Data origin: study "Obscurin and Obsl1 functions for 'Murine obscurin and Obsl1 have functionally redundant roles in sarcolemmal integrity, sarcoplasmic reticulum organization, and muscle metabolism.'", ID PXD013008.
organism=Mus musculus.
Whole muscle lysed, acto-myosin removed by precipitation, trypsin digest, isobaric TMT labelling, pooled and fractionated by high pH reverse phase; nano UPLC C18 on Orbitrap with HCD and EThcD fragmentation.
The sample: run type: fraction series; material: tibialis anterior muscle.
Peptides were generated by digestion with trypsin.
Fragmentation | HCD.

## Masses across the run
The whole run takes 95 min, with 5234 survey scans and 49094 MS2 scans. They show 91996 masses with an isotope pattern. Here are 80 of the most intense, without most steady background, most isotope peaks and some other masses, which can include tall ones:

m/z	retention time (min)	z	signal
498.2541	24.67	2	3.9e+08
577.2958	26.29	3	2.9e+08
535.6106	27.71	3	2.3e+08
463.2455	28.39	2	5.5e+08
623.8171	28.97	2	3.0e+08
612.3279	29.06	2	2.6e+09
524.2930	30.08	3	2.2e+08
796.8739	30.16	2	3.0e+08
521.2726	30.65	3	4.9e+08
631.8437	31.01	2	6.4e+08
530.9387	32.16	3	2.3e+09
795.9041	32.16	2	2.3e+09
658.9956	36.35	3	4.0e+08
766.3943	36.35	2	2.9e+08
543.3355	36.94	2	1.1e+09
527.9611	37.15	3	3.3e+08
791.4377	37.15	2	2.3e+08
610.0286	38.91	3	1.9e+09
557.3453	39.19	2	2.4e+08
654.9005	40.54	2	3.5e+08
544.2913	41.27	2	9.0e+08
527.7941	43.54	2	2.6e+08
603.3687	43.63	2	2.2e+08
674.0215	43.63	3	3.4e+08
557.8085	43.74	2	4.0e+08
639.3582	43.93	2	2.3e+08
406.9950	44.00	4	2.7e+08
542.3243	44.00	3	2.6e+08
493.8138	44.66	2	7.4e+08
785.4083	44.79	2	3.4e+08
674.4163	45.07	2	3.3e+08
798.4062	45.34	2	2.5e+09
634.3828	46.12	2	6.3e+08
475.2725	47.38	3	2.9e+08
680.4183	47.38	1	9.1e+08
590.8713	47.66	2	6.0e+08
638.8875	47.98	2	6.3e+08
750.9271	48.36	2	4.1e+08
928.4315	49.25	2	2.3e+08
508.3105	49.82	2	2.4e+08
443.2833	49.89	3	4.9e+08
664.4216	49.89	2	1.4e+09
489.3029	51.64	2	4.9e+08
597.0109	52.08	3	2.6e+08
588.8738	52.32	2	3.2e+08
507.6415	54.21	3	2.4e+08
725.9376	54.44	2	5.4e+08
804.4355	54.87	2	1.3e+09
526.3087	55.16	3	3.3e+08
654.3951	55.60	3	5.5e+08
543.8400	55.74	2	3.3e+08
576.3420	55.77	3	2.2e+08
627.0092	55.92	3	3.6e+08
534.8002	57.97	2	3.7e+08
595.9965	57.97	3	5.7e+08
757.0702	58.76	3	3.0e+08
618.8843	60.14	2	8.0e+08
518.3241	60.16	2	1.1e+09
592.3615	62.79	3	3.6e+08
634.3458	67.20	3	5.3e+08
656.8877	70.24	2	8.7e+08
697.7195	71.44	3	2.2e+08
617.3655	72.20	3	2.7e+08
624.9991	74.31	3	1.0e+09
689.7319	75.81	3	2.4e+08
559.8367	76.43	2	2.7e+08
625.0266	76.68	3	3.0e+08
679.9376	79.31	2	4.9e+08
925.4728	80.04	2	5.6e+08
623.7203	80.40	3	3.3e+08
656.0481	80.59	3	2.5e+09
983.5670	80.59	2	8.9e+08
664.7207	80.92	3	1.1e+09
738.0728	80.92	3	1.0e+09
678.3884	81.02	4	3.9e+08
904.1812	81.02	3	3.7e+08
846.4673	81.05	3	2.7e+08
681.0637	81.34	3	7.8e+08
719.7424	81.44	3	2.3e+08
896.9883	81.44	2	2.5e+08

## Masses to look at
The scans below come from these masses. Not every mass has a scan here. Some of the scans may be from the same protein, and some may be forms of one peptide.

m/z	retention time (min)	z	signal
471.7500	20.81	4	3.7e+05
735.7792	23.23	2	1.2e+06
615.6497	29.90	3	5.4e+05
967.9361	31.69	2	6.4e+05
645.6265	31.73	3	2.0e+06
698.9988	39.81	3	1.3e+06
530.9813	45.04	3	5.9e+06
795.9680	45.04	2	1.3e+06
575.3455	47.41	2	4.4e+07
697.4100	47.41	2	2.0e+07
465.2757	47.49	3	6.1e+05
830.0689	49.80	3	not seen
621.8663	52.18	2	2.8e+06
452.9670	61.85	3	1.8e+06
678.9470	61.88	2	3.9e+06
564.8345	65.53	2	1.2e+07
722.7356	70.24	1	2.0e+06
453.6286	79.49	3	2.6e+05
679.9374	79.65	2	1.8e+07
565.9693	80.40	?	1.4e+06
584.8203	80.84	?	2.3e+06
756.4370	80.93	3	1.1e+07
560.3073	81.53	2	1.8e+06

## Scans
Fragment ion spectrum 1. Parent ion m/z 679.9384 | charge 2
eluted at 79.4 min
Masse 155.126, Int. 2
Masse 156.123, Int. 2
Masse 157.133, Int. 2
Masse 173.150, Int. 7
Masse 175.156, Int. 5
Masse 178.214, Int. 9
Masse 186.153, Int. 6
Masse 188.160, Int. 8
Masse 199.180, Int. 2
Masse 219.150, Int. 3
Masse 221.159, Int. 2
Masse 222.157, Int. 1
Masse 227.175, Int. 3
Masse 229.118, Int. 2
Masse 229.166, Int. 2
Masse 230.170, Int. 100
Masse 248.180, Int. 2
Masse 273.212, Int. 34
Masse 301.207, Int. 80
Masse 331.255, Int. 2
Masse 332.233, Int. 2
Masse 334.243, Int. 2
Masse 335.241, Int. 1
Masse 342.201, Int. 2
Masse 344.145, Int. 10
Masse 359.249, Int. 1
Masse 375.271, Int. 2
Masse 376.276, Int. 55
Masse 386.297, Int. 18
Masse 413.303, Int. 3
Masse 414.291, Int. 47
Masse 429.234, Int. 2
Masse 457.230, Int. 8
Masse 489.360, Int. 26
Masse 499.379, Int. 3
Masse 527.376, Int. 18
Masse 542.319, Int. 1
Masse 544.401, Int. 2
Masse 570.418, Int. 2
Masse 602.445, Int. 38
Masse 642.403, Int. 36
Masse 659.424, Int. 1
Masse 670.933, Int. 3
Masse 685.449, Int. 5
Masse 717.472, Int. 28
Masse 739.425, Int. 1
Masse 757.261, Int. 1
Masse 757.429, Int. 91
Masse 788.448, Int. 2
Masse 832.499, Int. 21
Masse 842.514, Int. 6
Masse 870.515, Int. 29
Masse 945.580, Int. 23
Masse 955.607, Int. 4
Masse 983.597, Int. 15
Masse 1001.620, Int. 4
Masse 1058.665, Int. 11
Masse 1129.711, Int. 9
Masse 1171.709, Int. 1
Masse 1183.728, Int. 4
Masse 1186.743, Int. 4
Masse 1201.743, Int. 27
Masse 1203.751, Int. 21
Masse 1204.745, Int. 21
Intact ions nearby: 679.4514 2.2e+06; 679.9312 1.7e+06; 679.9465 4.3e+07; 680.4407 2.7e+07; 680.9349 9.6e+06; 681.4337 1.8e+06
Call: [TMT6plex]-AILDDLLK[TMT6plex] (0.99)
Protein: Long-chain-fatty-acid--CoA ligase 1 (Acsl1, P41216)
What each peak is:
376.276 y1
489.360 y2
602.445 y3
717.472 y4
832.499 y5
945.580 y6
1058.665 y7
301.207 b1
414.291 b2
527.376 b3
642.403 b4
757.429 b5
870.515 b6
983.597 b7
359.249 y1-17
739.425 b5-18
273.212 a1
386.297 a2
499.379 a3
842.514 a6
955.607 a7
670.933 precursor-18^2
199.180 int(IL-28)
227.175 int(IL)
229.118 int(LD)
342.201 int(ILD)
344.145 int(LDD)
457.230 int(ILDD)
230.170 whole tag

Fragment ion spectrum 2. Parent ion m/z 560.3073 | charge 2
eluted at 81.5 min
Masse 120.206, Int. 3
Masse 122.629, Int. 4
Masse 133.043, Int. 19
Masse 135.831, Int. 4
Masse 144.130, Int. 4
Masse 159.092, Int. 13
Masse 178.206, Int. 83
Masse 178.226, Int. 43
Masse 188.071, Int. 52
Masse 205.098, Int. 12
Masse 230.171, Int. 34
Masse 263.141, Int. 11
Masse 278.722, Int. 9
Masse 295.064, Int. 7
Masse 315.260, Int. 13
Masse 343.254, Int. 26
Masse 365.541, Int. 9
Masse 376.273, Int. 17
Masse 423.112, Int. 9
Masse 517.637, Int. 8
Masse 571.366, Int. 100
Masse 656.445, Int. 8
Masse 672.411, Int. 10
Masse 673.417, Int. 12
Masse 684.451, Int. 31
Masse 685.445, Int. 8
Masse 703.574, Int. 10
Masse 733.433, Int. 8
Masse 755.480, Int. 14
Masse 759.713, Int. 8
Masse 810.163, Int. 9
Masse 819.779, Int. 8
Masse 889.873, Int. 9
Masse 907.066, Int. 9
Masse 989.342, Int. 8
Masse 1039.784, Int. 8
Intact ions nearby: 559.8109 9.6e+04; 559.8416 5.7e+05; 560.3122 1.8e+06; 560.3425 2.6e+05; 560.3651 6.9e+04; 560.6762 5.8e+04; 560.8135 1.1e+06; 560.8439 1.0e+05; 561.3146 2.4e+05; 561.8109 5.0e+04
Call: [TMT6plex]-ILDIAC[Carbamidomethyl]W (0.98)
Protein: Cathepsin D (Ctsd, P18242)
What each peak is:
205.098 y1
343.254 b1
571.366 b3
684.451 b4
755.480 b5
315.260 a1
133.043 imm(C(cam))
159.092 imm(W)
230.171 whole tag

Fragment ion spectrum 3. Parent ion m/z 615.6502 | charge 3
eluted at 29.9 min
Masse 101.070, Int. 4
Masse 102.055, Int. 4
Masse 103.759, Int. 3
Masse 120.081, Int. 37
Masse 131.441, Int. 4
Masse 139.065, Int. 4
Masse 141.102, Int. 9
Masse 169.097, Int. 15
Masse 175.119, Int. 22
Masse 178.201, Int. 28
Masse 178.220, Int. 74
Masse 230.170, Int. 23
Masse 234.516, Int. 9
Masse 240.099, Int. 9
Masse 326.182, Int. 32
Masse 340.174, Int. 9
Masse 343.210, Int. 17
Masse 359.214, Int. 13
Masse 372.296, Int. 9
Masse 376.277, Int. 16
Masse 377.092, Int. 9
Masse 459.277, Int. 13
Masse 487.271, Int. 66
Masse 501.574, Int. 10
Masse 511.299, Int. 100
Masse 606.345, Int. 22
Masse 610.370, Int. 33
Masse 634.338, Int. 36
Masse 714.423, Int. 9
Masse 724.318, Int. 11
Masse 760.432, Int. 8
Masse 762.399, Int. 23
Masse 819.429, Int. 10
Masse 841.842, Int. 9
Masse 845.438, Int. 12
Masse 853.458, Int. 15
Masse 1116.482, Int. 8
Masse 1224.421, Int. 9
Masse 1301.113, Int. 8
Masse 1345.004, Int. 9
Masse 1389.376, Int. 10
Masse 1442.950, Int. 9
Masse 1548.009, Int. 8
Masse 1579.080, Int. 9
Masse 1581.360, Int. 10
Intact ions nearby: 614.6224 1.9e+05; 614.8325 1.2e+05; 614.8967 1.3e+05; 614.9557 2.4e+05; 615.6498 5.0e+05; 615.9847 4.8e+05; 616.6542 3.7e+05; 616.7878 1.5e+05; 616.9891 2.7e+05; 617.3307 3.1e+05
Call: [TMT6plex]-EQFQTEQDVPAPAR (0.99)
Protein: E3 ubiquitin-protein ligase RNF170 (Rnf170, Q8CBG9)
What each peak is:
175.119 y1
343.210 y3
511.299 y5
610.370 y6
853.458 y8
359.214 b1
487.271 b2
634.338 b3
762.399 b4
326.182 y3-17
845.438 b5-18
459.277 a2
606.345 a3
141.102 int(PA-28)
169.097 int(PA)
101.070 imm(Q)
102.055 imm(E)
120.081 imm(F)
230.170 whole tag

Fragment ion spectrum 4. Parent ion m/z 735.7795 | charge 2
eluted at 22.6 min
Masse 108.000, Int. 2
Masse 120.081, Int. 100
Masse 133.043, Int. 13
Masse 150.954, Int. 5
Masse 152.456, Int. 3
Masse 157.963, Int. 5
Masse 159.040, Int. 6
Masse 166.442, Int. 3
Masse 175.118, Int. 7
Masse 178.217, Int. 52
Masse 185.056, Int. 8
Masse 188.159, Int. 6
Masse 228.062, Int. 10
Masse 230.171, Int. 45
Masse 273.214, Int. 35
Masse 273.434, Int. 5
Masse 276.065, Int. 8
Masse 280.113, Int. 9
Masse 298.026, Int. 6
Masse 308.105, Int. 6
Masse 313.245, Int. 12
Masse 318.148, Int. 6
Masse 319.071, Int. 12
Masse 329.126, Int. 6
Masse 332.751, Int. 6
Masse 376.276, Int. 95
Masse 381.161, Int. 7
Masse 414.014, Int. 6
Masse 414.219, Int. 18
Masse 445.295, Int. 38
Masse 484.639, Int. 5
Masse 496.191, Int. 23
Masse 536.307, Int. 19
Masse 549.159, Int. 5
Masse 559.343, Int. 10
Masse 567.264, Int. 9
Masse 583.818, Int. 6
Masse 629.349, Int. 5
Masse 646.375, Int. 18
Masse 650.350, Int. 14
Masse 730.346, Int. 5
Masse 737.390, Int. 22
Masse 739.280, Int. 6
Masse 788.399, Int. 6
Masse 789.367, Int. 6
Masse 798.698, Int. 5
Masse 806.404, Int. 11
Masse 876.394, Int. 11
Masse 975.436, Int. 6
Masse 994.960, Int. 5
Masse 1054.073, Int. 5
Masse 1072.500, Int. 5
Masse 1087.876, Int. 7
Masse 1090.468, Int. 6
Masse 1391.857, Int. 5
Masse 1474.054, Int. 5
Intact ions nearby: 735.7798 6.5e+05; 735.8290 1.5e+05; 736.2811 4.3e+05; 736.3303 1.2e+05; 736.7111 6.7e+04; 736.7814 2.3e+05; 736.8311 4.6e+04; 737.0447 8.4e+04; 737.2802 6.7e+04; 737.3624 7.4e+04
Call: unidentified

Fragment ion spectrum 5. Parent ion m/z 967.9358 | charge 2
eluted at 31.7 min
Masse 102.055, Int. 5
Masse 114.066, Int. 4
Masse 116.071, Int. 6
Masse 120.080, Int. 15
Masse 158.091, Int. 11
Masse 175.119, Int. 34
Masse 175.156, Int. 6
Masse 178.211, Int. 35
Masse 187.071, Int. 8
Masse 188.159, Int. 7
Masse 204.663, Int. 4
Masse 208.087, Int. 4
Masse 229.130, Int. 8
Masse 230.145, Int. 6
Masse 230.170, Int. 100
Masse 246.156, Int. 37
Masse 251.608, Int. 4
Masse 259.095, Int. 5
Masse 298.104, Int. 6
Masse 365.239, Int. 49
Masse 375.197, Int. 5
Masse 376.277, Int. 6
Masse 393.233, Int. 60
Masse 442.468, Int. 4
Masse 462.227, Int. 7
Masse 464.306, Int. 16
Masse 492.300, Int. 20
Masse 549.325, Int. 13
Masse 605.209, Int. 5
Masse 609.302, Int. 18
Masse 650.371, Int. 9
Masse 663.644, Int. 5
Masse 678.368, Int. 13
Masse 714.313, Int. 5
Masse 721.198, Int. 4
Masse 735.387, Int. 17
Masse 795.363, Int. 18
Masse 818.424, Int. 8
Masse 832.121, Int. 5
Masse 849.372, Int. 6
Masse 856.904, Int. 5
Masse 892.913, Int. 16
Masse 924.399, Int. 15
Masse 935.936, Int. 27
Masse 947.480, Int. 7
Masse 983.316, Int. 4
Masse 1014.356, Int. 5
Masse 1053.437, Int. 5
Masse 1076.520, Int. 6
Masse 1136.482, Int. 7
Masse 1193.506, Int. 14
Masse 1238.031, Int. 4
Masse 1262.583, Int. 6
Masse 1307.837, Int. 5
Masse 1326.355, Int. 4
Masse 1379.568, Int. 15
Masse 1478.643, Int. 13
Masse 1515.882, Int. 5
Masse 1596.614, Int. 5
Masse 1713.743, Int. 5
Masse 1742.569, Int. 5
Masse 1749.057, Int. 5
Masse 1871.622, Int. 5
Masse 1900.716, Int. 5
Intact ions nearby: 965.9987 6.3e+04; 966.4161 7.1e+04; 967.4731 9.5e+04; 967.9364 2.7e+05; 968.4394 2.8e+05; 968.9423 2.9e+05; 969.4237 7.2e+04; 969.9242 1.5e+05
Call: [TMT6plex]-YVGEGM[Oxidation]EEGEFSEAR (0.99)
Protein: Tubulin alpha-1B chain (Tuba1b, P05213) (or a close relative)
What each peak is:
175.119 y1
246.156 y2
375.197 y3
462.227 y4
609.302 y5
795.363 y7
924.399 y8
1053.437 y9
393.233 b1
492.300 b2
549.325 b3
678.368 b4
735.387 b5
158.091 y1-17
229.130 y2-17
1136.482 y10-64
1193.506 y11-64
1379.568 y13-64
1478.643 y14-64
818.424 b6-64
365.239 a1
464.306 a2
650.371 a4
935.936 precursor-64^2
187.071 int(GE)
102.055 imm(E)
120.080 imm(F)
230.170 whole tag

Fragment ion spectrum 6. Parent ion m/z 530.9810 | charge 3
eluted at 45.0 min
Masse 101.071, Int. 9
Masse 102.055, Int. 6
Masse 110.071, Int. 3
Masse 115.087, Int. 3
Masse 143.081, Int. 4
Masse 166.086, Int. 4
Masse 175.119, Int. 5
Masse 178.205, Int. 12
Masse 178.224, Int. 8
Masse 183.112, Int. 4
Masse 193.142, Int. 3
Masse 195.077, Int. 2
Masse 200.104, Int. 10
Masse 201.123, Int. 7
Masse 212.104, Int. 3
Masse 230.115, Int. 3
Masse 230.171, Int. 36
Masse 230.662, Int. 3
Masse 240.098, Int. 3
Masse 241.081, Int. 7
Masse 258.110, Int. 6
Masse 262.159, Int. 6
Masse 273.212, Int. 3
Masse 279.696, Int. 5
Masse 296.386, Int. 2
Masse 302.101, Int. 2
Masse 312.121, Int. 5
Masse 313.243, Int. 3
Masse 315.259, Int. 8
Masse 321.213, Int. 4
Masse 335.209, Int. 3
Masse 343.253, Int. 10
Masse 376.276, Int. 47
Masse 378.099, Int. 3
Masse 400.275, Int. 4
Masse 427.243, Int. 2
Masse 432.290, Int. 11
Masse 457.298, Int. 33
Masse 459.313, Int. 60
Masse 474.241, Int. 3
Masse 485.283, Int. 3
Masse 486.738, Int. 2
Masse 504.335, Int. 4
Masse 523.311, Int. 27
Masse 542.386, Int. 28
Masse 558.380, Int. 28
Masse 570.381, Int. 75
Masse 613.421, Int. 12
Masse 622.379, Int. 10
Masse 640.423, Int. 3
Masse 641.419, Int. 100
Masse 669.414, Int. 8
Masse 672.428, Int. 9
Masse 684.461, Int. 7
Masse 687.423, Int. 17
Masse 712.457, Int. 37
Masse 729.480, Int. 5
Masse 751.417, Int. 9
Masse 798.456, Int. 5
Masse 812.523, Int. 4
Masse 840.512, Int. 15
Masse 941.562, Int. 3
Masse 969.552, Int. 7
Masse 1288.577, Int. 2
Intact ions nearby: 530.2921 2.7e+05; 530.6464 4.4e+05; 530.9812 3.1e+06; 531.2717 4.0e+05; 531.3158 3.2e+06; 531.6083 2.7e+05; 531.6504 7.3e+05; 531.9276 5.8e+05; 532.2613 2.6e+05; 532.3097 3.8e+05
Call: [TMT6plex]-IGGLAAQEVM[Oxidation]K[TMT6plex] (0.99)
Protein: Ubiquitin-like modifier-activating enzyme 1 (Uba1, Q02053)
What each peak is:
376.276 y1
523.311 y2
262.159 y2^2
622.379 y3
751.417 y4
343.253 b1
400.275 b2
457.298 b3
570.381 b4
641.419 b5
712.457 b6
840.512 b7
969.552 b8
459.313 y2-64
558.380 y3-64
687.423 y4-64
315.259 a1
542.386 a4
613.421 a5
684.461 a6
812.523 a7
941.562 a8
115.087 int(AA-28)
143.081 int(AA)
200.104 int(AQ)
230.115 int(QE-28)
240.098 int(QE-18)
258.110 int(QE)
101.071 imm(Q)
102.055 imm(E)
230.171 whole tag

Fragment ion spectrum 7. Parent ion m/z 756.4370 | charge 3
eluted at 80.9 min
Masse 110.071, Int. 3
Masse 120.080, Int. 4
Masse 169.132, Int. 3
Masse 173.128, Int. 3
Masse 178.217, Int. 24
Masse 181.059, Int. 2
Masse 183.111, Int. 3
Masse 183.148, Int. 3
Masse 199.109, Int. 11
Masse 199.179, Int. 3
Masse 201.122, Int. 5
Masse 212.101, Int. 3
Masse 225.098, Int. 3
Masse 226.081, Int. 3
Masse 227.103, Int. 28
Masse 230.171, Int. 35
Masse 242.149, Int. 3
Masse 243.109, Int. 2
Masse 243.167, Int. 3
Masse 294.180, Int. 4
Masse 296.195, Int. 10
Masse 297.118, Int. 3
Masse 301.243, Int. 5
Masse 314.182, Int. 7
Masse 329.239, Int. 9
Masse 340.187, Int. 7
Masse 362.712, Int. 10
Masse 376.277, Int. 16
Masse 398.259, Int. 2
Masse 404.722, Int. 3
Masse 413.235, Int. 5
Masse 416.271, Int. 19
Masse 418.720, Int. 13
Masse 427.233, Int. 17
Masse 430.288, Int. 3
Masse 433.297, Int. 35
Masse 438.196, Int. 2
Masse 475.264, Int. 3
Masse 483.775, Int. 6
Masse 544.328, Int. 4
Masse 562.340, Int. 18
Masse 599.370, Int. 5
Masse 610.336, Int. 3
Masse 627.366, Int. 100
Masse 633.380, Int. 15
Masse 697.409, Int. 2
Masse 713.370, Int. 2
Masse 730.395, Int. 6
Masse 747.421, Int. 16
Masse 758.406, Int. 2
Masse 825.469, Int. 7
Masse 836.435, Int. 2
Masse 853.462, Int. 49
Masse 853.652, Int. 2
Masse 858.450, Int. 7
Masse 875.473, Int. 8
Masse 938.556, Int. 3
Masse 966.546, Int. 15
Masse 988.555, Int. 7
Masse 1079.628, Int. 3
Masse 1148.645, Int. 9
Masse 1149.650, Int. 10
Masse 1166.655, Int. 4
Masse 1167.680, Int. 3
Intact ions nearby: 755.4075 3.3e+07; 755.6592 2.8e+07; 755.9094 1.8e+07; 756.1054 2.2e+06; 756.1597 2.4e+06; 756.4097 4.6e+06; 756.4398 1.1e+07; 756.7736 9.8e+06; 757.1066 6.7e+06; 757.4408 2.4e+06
Call: [TMT6plex]-VSPNPELLSLLQNAEGK[TMT6plex] (0.99)
Protein: Synaptopodin-2 (Synpo2, Q91YE8)
What each peak is:
376.277 y1
433.297 y2
562.340 y3
633.380 y4
747.421 y5
875.473 y6
988.555 y7
329.239 b1
416.271 b2
627.366 b4
853.462 b6
966.546 b7
1079.628 b8
1166.655 b9
544.328 y3-18
730.395 y5-17
858.450 y6-17
398.259 b2-18
610.336 b4-17
836.435 b6-17
1148.645 b9-18
301.243 a1
599.370 a4
825.469 a6
938.556 a7
173.128 int(LS-28)
183.111 int(LS-18)
199.109 int(PE-28)
201.122 int(LS)
212.101 int(PN)
227.103 int(PE)
242.149 int(LQ)
243.109 int(QN)
340.187 int(PEL)
427.233 int(LQNA)
438.196 int(PNPE)
230.171 whole tag
1149.650 b9-18 M+1

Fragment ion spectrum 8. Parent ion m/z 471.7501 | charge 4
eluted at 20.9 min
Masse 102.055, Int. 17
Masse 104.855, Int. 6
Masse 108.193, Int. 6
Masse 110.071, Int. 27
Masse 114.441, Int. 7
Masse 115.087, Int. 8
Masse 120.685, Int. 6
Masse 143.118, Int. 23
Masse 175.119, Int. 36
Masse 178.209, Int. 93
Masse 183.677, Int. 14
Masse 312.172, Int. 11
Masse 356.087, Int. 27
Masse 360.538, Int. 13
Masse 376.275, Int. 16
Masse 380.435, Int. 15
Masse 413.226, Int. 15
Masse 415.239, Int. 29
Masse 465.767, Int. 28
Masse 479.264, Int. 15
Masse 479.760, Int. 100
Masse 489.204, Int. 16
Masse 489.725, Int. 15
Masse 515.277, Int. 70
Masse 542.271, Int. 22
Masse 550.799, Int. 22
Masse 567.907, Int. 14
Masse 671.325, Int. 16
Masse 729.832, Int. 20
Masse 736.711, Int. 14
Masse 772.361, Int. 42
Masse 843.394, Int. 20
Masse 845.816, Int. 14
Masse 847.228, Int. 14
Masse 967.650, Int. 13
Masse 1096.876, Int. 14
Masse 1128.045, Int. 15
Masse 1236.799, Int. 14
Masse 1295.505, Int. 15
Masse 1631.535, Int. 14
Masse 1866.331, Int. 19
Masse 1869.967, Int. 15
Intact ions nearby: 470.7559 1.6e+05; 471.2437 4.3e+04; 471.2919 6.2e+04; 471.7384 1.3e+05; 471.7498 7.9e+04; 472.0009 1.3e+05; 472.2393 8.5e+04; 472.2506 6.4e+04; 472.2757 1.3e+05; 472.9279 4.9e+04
Call: [TMT6plex]-RVSEQEAALEETHR (0.99)
Protein: Dystrophin (Dmd, P11531)
What each peak is:
175.119 y1
312.172 y2
413.226 y3
542.271 y4
415.239 b5^2
479.760 b6^2
515.277 b7^2
550.799 b8^2
102.055 imm(E)
110.071 imm(H)

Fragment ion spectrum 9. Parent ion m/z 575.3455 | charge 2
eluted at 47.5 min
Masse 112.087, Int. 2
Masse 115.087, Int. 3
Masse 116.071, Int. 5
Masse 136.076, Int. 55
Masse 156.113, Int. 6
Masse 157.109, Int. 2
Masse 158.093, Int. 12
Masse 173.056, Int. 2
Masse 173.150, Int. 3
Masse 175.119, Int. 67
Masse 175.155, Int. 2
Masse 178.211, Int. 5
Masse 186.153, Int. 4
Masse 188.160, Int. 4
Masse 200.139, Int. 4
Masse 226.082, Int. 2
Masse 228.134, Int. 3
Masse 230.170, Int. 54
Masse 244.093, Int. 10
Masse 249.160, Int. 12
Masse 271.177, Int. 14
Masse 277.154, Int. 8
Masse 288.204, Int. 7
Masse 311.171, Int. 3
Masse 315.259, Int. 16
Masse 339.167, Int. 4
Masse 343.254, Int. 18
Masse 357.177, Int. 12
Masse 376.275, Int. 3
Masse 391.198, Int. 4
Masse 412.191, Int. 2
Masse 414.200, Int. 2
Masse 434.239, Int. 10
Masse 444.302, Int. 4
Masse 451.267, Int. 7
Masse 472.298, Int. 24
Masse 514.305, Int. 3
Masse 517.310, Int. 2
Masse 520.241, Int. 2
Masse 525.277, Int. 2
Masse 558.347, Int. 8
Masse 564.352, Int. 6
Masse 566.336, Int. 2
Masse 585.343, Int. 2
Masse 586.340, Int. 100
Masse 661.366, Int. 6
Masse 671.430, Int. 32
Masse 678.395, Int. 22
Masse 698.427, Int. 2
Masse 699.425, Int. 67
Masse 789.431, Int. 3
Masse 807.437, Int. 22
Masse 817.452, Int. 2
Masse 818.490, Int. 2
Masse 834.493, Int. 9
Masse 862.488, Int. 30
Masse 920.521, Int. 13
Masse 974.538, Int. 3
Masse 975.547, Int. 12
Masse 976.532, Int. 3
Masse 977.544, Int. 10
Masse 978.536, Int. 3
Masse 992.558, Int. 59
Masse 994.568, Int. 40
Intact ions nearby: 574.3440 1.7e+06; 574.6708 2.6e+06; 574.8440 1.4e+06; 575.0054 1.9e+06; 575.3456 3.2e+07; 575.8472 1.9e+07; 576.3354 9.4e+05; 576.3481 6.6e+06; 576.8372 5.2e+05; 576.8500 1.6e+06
Call: [TMT6plex]-IENIYLR (0.75); or [TMT6plex]-IENIYIR (0.25)
The sequence fits with Ile and with Leu.
Protein: Long-chain-fatty-acid--CoA ligase 1 (Acsl1, P41216) (or a close relative)
What each peak is under the best match:
175.119 y1
288.204 y2
451.267 y3
564.352 y4
678.395 y5
807.437 y6
343.254 b1
472.298 b2
586.340 b3
699.425 b4
862.488 b5
157.109 y1-18
158.093 y1-17
271.177 y2-17
434.239 y3-17
661.366 y5-17
789.431 y6-18
315.259 a1
444.302 a2
558.347 a3
671.430 a4
834.493 a5
566.336 precursor-18^2
200.139 int(NI-28)
226.082 int(EN-18)
228.134 int(NI)
244.093 int(EN)
249.160 int(IY-28)
277.154 int(IY)
339.167 int(ENI-18)
357.177 int(ENI)
391.198 int(NIY)
520.241 int(ENIY)
112.087 imm(R-17)
136.076 imm(Y)
230.170 whole tag

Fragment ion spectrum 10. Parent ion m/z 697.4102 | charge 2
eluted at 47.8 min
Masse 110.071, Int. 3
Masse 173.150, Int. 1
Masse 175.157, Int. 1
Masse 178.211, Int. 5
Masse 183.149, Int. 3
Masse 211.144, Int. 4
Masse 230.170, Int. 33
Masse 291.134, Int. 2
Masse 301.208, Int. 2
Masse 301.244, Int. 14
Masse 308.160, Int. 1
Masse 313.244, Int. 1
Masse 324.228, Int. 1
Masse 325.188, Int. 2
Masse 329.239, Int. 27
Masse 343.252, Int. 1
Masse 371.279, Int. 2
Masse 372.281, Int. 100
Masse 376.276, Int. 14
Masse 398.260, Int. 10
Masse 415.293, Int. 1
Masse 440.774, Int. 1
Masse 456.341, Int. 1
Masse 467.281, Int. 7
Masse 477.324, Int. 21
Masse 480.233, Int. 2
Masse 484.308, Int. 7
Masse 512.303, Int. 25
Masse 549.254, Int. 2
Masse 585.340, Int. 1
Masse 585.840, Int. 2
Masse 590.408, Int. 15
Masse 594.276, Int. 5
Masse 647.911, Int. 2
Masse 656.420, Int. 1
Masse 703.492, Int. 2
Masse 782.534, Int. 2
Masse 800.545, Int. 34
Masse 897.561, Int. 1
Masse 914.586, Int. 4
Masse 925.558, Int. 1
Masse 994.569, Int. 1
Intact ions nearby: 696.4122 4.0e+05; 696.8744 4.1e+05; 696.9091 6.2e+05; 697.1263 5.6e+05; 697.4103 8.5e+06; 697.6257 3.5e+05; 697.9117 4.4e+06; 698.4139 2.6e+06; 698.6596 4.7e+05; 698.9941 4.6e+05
Call: [TMT6plex]-AIGM[Oxidation]ADLTK[TMT6plex] (0.90)
Protein: Phosphatidate phosphatase LPIN3 (Lpin3, Q99PI4)
What each peak is:
376.276 y1
477.324 y2
590.408 y3
301.208 b1
230.170 whole tag

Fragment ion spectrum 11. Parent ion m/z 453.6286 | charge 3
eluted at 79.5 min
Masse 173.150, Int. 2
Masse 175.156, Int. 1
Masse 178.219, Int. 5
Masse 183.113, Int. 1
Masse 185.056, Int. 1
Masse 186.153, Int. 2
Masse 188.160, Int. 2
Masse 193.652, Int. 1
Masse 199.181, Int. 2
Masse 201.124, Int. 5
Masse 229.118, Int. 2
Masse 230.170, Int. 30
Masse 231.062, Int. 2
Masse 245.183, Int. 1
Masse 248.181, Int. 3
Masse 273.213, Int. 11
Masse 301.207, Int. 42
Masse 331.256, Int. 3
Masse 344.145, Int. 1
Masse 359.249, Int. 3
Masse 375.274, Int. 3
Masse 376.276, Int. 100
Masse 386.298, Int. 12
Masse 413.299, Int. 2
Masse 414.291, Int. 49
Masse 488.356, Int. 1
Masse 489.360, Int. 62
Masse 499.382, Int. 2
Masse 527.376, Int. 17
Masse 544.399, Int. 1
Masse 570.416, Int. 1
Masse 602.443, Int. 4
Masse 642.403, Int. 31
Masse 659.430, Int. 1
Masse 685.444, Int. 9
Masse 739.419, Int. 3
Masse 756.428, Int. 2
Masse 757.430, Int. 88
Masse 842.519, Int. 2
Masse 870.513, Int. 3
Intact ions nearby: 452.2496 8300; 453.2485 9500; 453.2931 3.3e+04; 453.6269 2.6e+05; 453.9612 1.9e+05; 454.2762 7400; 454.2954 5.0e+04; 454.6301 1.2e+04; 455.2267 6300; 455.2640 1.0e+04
The same neutral mass as scan 1, in a different charge state and at about the same time. The peaks in common include that scan's b2, b3, b4, b5, b6, y1, y2 and y3.
Call: [TMT6plex]-AILDDLLK[TMT6plex] (0.99)
Protein: Long-chain-fatty-acid--CoA ligase 1 (Acsl1, P41216)
What each peak is:
376.276 y1
489.360 y2
245.183 y2^2
602.443 y3
301.207 b1
414.291 b2
527.376 b3
642.403 b4
757.430 b5
870.513 b6
359.249 y1-17
739.419 b5-18
273.213 a1
386.298 a2
499.382 a3
842.519 a6
201.124 int(LD-28)
229.118 int(LD)
231.062 int(DD)
344.145 int(LDD)
230.170 whole tag

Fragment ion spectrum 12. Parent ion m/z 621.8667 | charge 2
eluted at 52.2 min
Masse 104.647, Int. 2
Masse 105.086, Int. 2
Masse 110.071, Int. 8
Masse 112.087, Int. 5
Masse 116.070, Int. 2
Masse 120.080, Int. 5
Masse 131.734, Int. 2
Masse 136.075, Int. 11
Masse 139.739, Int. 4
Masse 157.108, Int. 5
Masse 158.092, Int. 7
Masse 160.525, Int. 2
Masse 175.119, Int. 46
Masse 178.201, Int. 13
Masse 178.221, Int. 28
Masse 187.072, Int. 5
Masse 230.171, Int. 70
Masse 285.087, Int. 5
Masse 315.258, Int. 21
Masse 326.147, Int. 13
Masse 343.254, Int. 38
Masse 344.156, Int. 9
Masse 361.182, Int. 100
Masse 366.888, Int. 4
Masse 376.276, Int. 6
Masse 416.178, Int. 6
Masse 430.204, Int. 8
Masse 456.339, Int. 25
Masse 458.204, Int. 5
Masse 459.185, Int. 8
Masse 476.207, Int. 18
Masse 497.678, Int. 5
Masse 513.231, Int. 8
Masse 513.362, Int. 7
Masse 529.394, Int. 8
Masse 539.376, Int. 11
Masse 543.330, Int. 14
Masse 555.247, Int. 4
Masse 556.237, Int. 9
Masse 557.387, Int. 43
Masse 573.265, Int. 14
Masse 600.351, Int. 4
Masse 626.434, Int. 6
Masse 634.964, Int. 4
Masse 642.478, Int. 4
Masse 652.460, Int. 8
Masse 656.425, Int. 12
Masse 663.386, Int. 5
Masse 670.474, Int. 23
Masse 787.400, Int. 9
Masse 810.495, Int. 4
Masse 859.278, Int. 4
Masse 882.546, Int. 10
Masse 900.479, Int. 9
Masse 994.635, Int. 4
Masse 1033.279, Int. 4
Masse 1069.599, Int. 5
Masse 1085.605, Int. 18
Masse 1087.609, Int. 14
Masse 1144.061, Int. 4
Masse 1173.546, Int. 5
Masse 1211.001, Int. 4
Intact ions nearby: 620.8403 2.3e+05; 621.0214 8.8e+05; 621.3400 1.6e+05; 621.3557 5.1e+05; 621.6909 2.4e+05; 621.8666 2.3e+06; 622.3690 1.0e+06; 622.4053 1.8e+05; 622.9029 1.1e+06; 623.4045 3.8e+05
Call: none found

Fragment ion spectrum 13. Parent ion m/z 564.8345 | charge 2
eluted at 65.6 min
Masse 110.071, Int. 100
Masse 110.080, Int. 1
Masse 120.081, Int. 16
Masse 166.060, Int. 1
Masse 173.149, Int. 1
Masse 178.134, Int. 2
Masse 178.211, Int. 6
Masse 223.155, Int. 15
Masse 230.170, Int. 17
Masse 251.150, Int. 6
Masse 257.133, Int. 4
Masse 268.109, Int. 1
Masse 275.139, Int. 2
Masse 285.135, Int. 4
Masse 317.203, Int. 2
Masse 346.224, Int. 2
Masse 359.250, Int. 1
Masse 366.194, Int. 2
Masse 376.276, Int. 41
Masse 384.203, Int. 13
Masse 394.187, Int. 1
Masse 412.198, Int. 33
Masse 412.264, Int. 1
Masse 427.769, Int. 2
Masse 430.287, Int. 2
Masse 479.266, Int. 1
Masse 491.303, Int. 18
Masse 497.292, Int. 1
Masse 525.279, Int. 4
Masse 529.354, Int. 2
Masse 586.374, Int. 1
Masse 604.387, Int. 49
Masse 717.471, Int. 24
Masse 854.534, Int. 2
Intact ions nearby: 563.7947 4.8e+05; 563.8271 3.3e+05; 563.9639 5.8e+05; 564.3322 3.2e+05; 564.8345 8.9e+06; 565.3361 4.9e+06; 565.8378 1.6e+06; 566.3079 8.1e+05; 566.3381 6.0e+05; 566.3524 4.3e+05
Call: none found

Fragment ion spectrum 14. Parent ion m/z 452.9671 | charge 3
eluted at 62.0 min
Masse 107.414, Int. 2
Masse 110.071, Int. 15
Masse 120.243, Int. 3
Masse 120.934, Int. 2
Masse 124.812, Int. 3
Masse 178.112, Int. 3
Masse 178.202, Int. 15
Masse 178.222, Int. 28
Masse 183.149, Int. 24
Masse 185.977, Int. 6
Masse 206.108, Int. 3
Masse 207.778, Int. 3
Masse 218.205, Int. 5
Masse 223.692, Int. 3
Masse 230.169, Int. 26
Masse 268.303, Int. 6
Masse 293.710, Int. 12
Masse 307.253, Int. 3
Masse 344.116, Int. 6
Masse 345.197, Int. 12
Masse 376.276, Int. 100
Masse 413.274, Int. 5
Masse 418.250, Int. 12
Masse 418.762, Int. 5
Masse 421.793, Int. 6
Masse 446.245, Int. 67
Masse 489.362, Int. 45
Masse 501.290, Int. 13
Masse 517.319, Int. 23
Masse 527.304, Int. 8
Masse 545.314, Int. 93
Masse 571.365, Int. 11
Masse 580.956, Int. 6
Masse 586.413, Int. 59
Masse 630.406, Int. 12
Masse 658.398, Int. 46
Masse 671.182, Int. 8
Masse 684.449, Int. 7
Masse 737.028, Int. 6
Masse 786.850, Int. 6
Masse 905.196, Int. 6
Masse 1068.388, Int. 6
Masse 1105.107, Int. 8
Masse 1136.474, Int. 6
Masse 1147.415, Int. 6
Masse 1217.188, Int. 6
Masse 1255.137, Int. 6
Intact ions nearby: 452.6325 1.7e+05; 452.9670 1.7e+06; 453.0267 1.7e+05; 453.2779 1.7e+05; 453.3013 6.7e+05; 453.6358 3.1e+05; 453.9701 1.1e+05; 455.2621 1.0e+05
Call: [TMT6plex]-DTVILPIK[TMT6plex] (0.99)
Protein: Outer mitochondrial transmembrane helix translocase (Atad1, Q9D5T0)
What each peak is:
376.276 y1
489.362 y2
586.413 y3
293.710 y3^2
345.197 b1
446.245 b2
545.314 b3
658.398 b4
527.304 b3-18
418.250 a2
517.319 a3
630.406 a4
230.169 whole tag

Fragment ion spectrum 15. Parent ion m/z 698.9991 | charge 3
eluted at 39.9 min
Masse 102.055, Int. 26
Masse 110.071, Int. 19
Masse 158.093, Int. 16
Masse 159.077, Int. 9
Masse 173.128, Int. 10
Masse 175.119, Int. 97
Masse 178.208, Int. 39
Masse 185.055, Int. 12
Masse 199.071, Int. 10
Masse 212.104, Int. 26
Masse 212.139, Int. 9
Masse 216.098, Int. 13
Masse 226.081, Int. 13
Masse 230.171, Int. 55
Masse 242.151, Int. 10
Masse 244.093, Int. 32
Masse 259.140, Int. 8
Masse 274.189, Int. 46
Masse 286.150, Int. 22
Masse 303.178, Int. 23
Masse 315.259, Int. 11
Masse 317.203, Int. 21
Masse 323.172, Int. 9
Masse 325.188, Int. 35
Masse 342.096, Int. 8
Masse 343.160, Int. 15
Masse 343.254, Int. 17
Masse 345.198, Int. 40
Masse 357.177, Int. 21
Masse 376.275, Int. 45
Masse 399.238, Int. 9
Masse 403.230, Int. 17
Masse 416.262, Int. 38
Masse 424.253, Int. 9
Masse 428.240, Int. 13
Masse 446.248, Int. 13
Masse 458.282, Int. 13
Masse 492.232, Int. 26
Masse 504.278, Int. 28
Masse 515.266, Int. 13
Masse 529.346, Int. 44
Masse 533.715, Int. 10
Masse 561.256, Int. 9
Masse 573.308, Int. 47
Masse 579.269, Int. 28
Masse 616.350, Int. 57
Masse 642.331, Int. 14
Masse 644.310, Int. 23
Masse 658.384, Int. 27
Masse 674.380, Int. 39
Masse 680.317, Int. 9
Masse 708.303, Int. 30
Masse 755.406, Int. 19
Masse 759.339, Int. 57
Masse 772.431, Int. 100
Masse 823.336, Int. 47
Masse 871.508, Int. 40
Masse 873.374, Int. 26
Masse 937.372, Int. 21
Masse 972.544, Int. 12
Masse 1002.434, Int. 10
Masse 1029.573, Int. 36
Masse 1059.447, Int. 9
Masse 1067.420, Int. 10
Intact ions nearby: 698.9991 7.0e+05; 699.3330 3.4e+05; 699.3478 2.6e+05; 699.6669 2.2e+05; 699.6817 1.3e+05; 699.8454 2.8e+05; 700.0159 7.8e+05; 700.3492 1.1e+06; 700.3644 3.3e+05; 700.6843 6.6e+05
Call: [TMT6plex]-DM[Oxidation]SEDNEGTVNELLQR (0.99)
Protein: Dystrophin (Dmd, P11531)
What each peak is:
175.119 y1
303.178 y2
416.262 y3
529.346 y4
658.384 y5
772.431 y6
871.508 y7
972.544 y8
1029.573 y9
345.198 b1
492.232 b2
579.269 b3
708.303 b4
823.336 b5
937.372 b6
158.093 y1-17
286.150 y2-17
399.238 y3-17
755.406 y6-17
515.266 b3-64
561.256 b3-18
644.310 b4-64
759.339 b5-64
873.374 b6-64
1059.447 b8-64
317.203 a1
680.317 a4
159.077 int(GT)
216.098 int(NE-28)
226.081 int(NE-18)
242.151 int(LQ)
244.093 int(NE)
343.160 int(VNE)
357.177 int(NEL)
102.055 imm(E)
230.171 whole tag

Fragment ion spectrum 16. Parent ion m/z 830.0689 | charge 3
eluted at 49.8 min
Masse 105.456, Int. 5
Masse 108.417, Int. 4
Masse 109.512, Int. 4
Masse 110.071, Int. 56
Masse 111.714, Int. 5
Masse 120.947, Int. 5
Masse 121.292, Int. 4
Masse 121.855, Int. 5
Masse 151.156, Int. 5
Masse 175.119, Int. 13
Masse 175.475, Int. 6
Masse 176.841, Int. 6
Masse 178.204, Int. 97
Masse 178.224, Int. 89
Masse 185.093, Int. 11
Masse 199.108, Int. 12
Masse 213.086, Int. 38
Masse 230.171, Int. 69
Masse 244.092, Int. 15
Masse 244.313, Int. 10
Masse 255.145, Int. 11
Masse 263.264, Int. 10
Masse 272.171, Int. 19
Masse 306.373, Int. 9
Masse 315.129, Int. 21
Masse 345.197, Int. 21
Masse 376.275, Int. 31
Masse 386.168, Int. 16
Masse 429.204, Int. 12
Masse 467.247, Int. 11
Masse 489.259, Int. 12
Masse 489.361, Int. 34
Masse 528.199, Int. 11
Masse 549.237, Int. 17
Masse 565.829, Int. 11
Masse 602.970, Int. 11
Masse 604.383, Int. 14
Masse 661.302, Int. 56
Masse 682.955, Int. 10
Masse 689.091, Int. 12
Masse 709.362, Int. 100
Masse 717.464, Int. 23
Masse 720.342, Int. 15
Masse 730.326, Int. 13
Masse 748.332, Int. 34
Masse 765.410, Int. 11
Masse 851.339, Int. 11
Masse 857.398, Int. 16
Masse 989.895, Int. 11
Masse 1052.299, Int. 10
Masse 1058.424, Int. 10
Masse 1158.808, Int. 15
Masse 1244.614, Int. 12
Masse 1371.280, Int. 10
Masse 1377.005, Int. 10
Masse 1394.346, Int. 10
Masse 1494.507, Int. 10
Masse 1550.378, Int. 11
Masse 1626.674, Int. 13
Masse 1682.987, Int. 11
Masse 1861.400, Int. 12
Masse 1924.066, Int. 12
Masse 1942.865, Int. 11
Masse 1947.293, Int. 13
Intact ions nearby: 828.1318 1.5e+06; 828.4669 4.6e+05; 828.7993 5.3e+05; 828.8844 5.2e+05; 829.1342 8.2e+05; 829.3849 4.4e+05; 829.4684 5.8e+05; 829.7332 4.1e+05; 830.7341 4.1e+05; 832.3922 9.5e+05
Call: [TMT6plex]-DGSGDSHPDFPEDADIDLK[TMT6plex] (0.99)
Protein: Peptidyl-prolyl cis-trans isomerase D (Ppid, Q9CR16)
What each peak is:
376.275 y1
489.361 y2
604.383 y3
717.464 y4
345.197 b1
661.302 b5
748.332 b6
549.237 b9^2
730.326 b6-18
110.071 imm(H)
230.171 whole tag

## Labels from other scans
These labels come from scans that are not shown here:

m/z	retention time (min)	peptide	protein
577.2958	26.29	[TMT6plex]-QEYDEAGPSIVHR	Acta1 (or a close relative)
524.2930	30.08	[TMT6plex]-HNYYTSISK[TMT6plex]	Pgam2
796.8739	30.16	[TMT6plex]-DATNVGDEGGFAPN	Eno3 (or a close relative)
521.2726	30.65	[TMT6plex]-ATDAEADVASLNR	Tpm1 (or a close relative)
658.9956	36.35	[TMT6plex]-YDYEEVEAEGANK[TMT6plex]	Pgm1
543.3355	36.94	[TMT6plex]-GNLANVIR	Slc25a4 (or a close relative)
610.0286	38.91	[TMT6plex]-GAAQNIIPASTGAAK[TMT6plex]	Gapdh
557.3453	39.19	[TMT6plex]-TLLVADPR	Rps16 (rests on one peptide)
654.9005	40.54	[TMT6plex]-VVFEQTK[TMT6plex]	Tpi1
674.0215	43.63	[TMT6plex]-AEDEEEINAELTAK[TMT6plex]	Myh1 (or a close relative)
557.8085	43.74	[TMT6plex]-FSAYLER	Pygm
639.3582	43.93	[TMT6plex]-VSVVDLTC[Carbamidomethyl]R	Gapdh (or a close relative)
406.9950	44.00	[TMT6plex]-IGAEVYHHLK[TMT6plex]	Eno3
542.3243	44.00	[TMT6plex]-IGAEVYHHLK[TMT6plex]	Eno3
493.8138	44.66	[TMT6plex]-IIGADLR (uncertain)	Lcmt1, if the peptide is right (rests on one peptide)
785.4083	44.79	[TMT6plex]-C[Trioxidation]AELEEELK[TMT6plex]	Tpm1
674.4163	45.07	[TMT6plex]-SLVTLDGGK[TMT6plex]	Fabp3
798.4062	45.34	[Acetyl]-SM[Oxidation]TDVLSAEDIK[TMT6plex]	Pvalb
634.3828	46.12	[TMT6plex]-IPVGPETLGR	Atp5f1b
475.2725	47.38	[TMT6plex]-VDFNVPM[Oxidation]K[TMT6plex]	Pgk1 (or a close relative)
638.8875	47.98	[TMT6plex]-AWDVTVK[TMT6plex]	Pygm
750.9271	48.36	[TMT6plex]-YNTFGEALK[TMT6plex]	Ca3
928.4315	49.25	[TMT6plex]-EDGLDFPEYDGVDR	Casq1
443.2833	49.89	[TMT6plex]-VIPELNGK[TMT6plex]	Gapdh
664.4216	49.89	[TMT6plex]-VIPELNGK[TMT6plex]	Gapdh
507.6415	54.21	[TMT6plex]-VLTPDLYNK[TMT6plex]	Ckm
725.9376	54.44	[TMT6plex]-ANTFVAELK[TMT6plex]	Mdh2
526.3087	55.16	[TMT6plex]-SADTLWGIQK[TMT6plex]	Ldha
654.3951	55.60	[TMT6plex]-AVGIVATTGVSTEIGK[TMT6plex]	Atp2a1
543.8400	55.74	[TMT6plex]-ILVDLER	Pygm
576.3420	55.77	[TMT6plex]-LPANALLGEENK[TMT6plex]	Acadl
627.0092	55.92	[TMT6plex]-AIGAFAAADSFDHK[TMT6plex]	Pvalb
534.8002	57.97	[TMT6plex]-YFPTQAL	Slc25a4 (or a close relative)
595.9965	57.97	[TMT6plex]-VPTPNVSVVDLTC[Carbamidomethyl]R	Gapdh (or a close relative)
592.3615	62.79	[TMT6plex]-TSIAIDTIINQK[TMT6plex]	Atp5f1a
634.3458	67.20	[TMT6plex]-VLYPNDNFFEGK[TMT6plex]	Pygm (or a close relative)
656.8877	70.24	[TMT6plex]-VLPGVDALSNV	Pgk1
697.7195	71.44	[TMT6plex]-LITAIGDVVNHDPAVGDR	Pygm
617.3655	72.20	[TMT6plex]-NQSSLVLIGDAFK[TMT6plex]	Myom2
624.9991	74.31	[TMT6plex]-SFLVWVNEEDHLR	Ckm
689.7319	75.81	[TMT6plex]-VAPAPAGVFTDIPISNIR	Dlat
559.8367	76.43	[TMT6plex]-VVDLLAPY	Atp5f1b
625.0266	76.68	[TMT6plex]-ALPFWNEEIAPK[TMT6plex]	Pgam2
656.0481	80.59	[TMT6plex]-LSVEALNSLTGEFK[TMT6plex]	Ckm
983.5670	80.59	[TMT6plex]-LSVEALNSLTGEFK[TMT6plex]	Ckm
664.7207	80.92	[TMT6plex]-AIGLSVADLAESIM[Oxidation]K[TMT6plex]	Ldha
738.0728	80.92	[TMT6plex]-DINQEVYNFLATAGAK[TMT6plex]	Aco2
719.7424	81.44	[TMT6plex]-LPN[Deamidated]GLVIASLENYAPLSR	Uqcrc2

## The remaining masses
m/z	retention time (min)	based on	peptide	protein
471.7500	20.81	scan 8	[TMT6plex]-RVSEQEAALEETHR	Dmd
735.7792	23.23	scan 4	no label	-
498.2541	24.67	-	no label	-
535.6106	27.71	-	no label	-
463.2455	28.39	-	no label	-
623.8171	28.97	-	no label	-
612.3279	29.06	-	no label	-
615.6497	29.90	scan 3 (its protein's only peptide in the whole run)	[TMT6plex]-EQFQTEQDVPAPAR	Rnf170 (rests on one peptide)
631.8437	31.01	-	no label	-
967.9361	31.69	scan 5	[TMT6plex]-YVGEGM[Oxidation]EEGEFSEAR	Tuba1b (or a close relative)
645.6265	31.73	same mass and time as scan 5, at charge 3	[TMT6plex]-YVGEGM[Oxidation]EEGEFSEAR	Tuba1b (or a close relative)
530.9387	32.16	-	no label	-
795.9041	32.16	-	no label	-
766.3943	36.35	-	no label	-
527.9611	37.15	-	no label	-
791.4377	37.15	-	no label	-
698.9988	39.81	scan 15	[TMT6plex]-DM[Oxidation]SEDNEGTVNELLQR	Dmd
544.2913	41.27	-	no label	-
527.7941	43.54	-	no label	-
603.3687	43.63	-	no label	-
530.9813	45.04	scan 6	[TMT6plex]-IGGLAAQEVM[Oxidation]K[TMT6plex]	Uba1
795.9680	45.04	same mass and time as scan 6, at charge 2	[TMT6plex]-IGGLAAQEVM[Oxidation]K[TMT6plex]	Uba1
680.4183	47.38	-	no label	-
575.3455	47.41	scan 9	[TMT6plex]-IENIYLR (I or L uncertain)	Acsl1 (or a close relative)
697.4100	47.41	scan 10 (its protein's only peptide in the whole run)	[TMT6plex]-AIGM[Oxidation]ADLTK[TMT6plex]	Lpin3 (rests on one peptide)
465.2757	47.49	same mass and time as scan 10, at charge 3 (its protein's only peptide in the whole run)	[TMT6plex]-AIGM[Oxidation]ADLTK[TMT6plex]	Lpin3 (rests on one peptide)
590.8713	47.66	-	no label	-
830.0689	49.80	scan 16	[TMT6plex]-DGSGDSHPDFPEDADIDLK[TMT6plex]	Ppid
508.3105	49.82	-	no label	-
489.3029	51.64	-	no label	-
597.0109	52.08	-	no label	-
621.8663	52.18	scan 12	no label	-
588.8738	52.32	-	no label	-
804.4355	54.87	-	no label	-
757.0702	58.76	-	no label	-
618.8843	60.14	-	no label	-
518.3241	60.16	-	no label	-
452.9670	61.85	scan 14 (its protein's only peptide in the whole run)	[TMT6plex]-DTVILPIK[TMT6plex]	Atad1 (rests on one peptide)
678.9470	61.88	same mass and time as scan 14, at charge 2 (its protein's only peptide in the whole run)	[TMT6plex]-DTVILPIK[TMT6plex]	Atad1 (rests on one peptide)
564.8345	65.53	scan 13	no label	-
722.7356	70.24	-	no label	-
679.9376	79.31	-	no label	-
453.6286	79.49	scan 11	[TMT6plex]-AILDDLLK[TMT6plex]	Acsl1
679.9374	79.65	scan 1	[TMT6plex]-AILDDLLK[TMT6plex]	Acsl1
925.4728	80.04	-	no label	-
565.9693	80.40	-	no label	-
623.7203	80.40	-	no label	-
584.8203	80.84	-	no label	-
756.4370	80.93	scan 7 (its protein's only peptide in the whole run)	[TMT6plex]-VSPNPELLSLLQNAEGK[TMT6plex]	Synpo2 (rests on one peptide)
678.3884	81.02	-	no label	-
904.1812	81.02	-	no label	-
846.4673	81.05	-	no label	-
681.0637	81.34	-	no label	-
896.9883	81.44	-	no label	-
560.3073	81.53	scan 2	[TMT6plex]-ILDIAC[Carbamidomethyl]W	Ctsd

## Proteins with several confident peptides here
- Scans 1, 9 and 11: 2 peptides of Long-chain-fatty-acid--CoA ligase 1 (Acsl1, P41216). These scans cover residues 574-580 and 634-641 of its 699 residues. 1 of the peptides could also come from a close relative.
- Scans 8 and 15: 2 peptides of Dystrophin (Dmd, P11531). These scans cover residues 1817-1832 and 2669-2682 of its 3678 residues.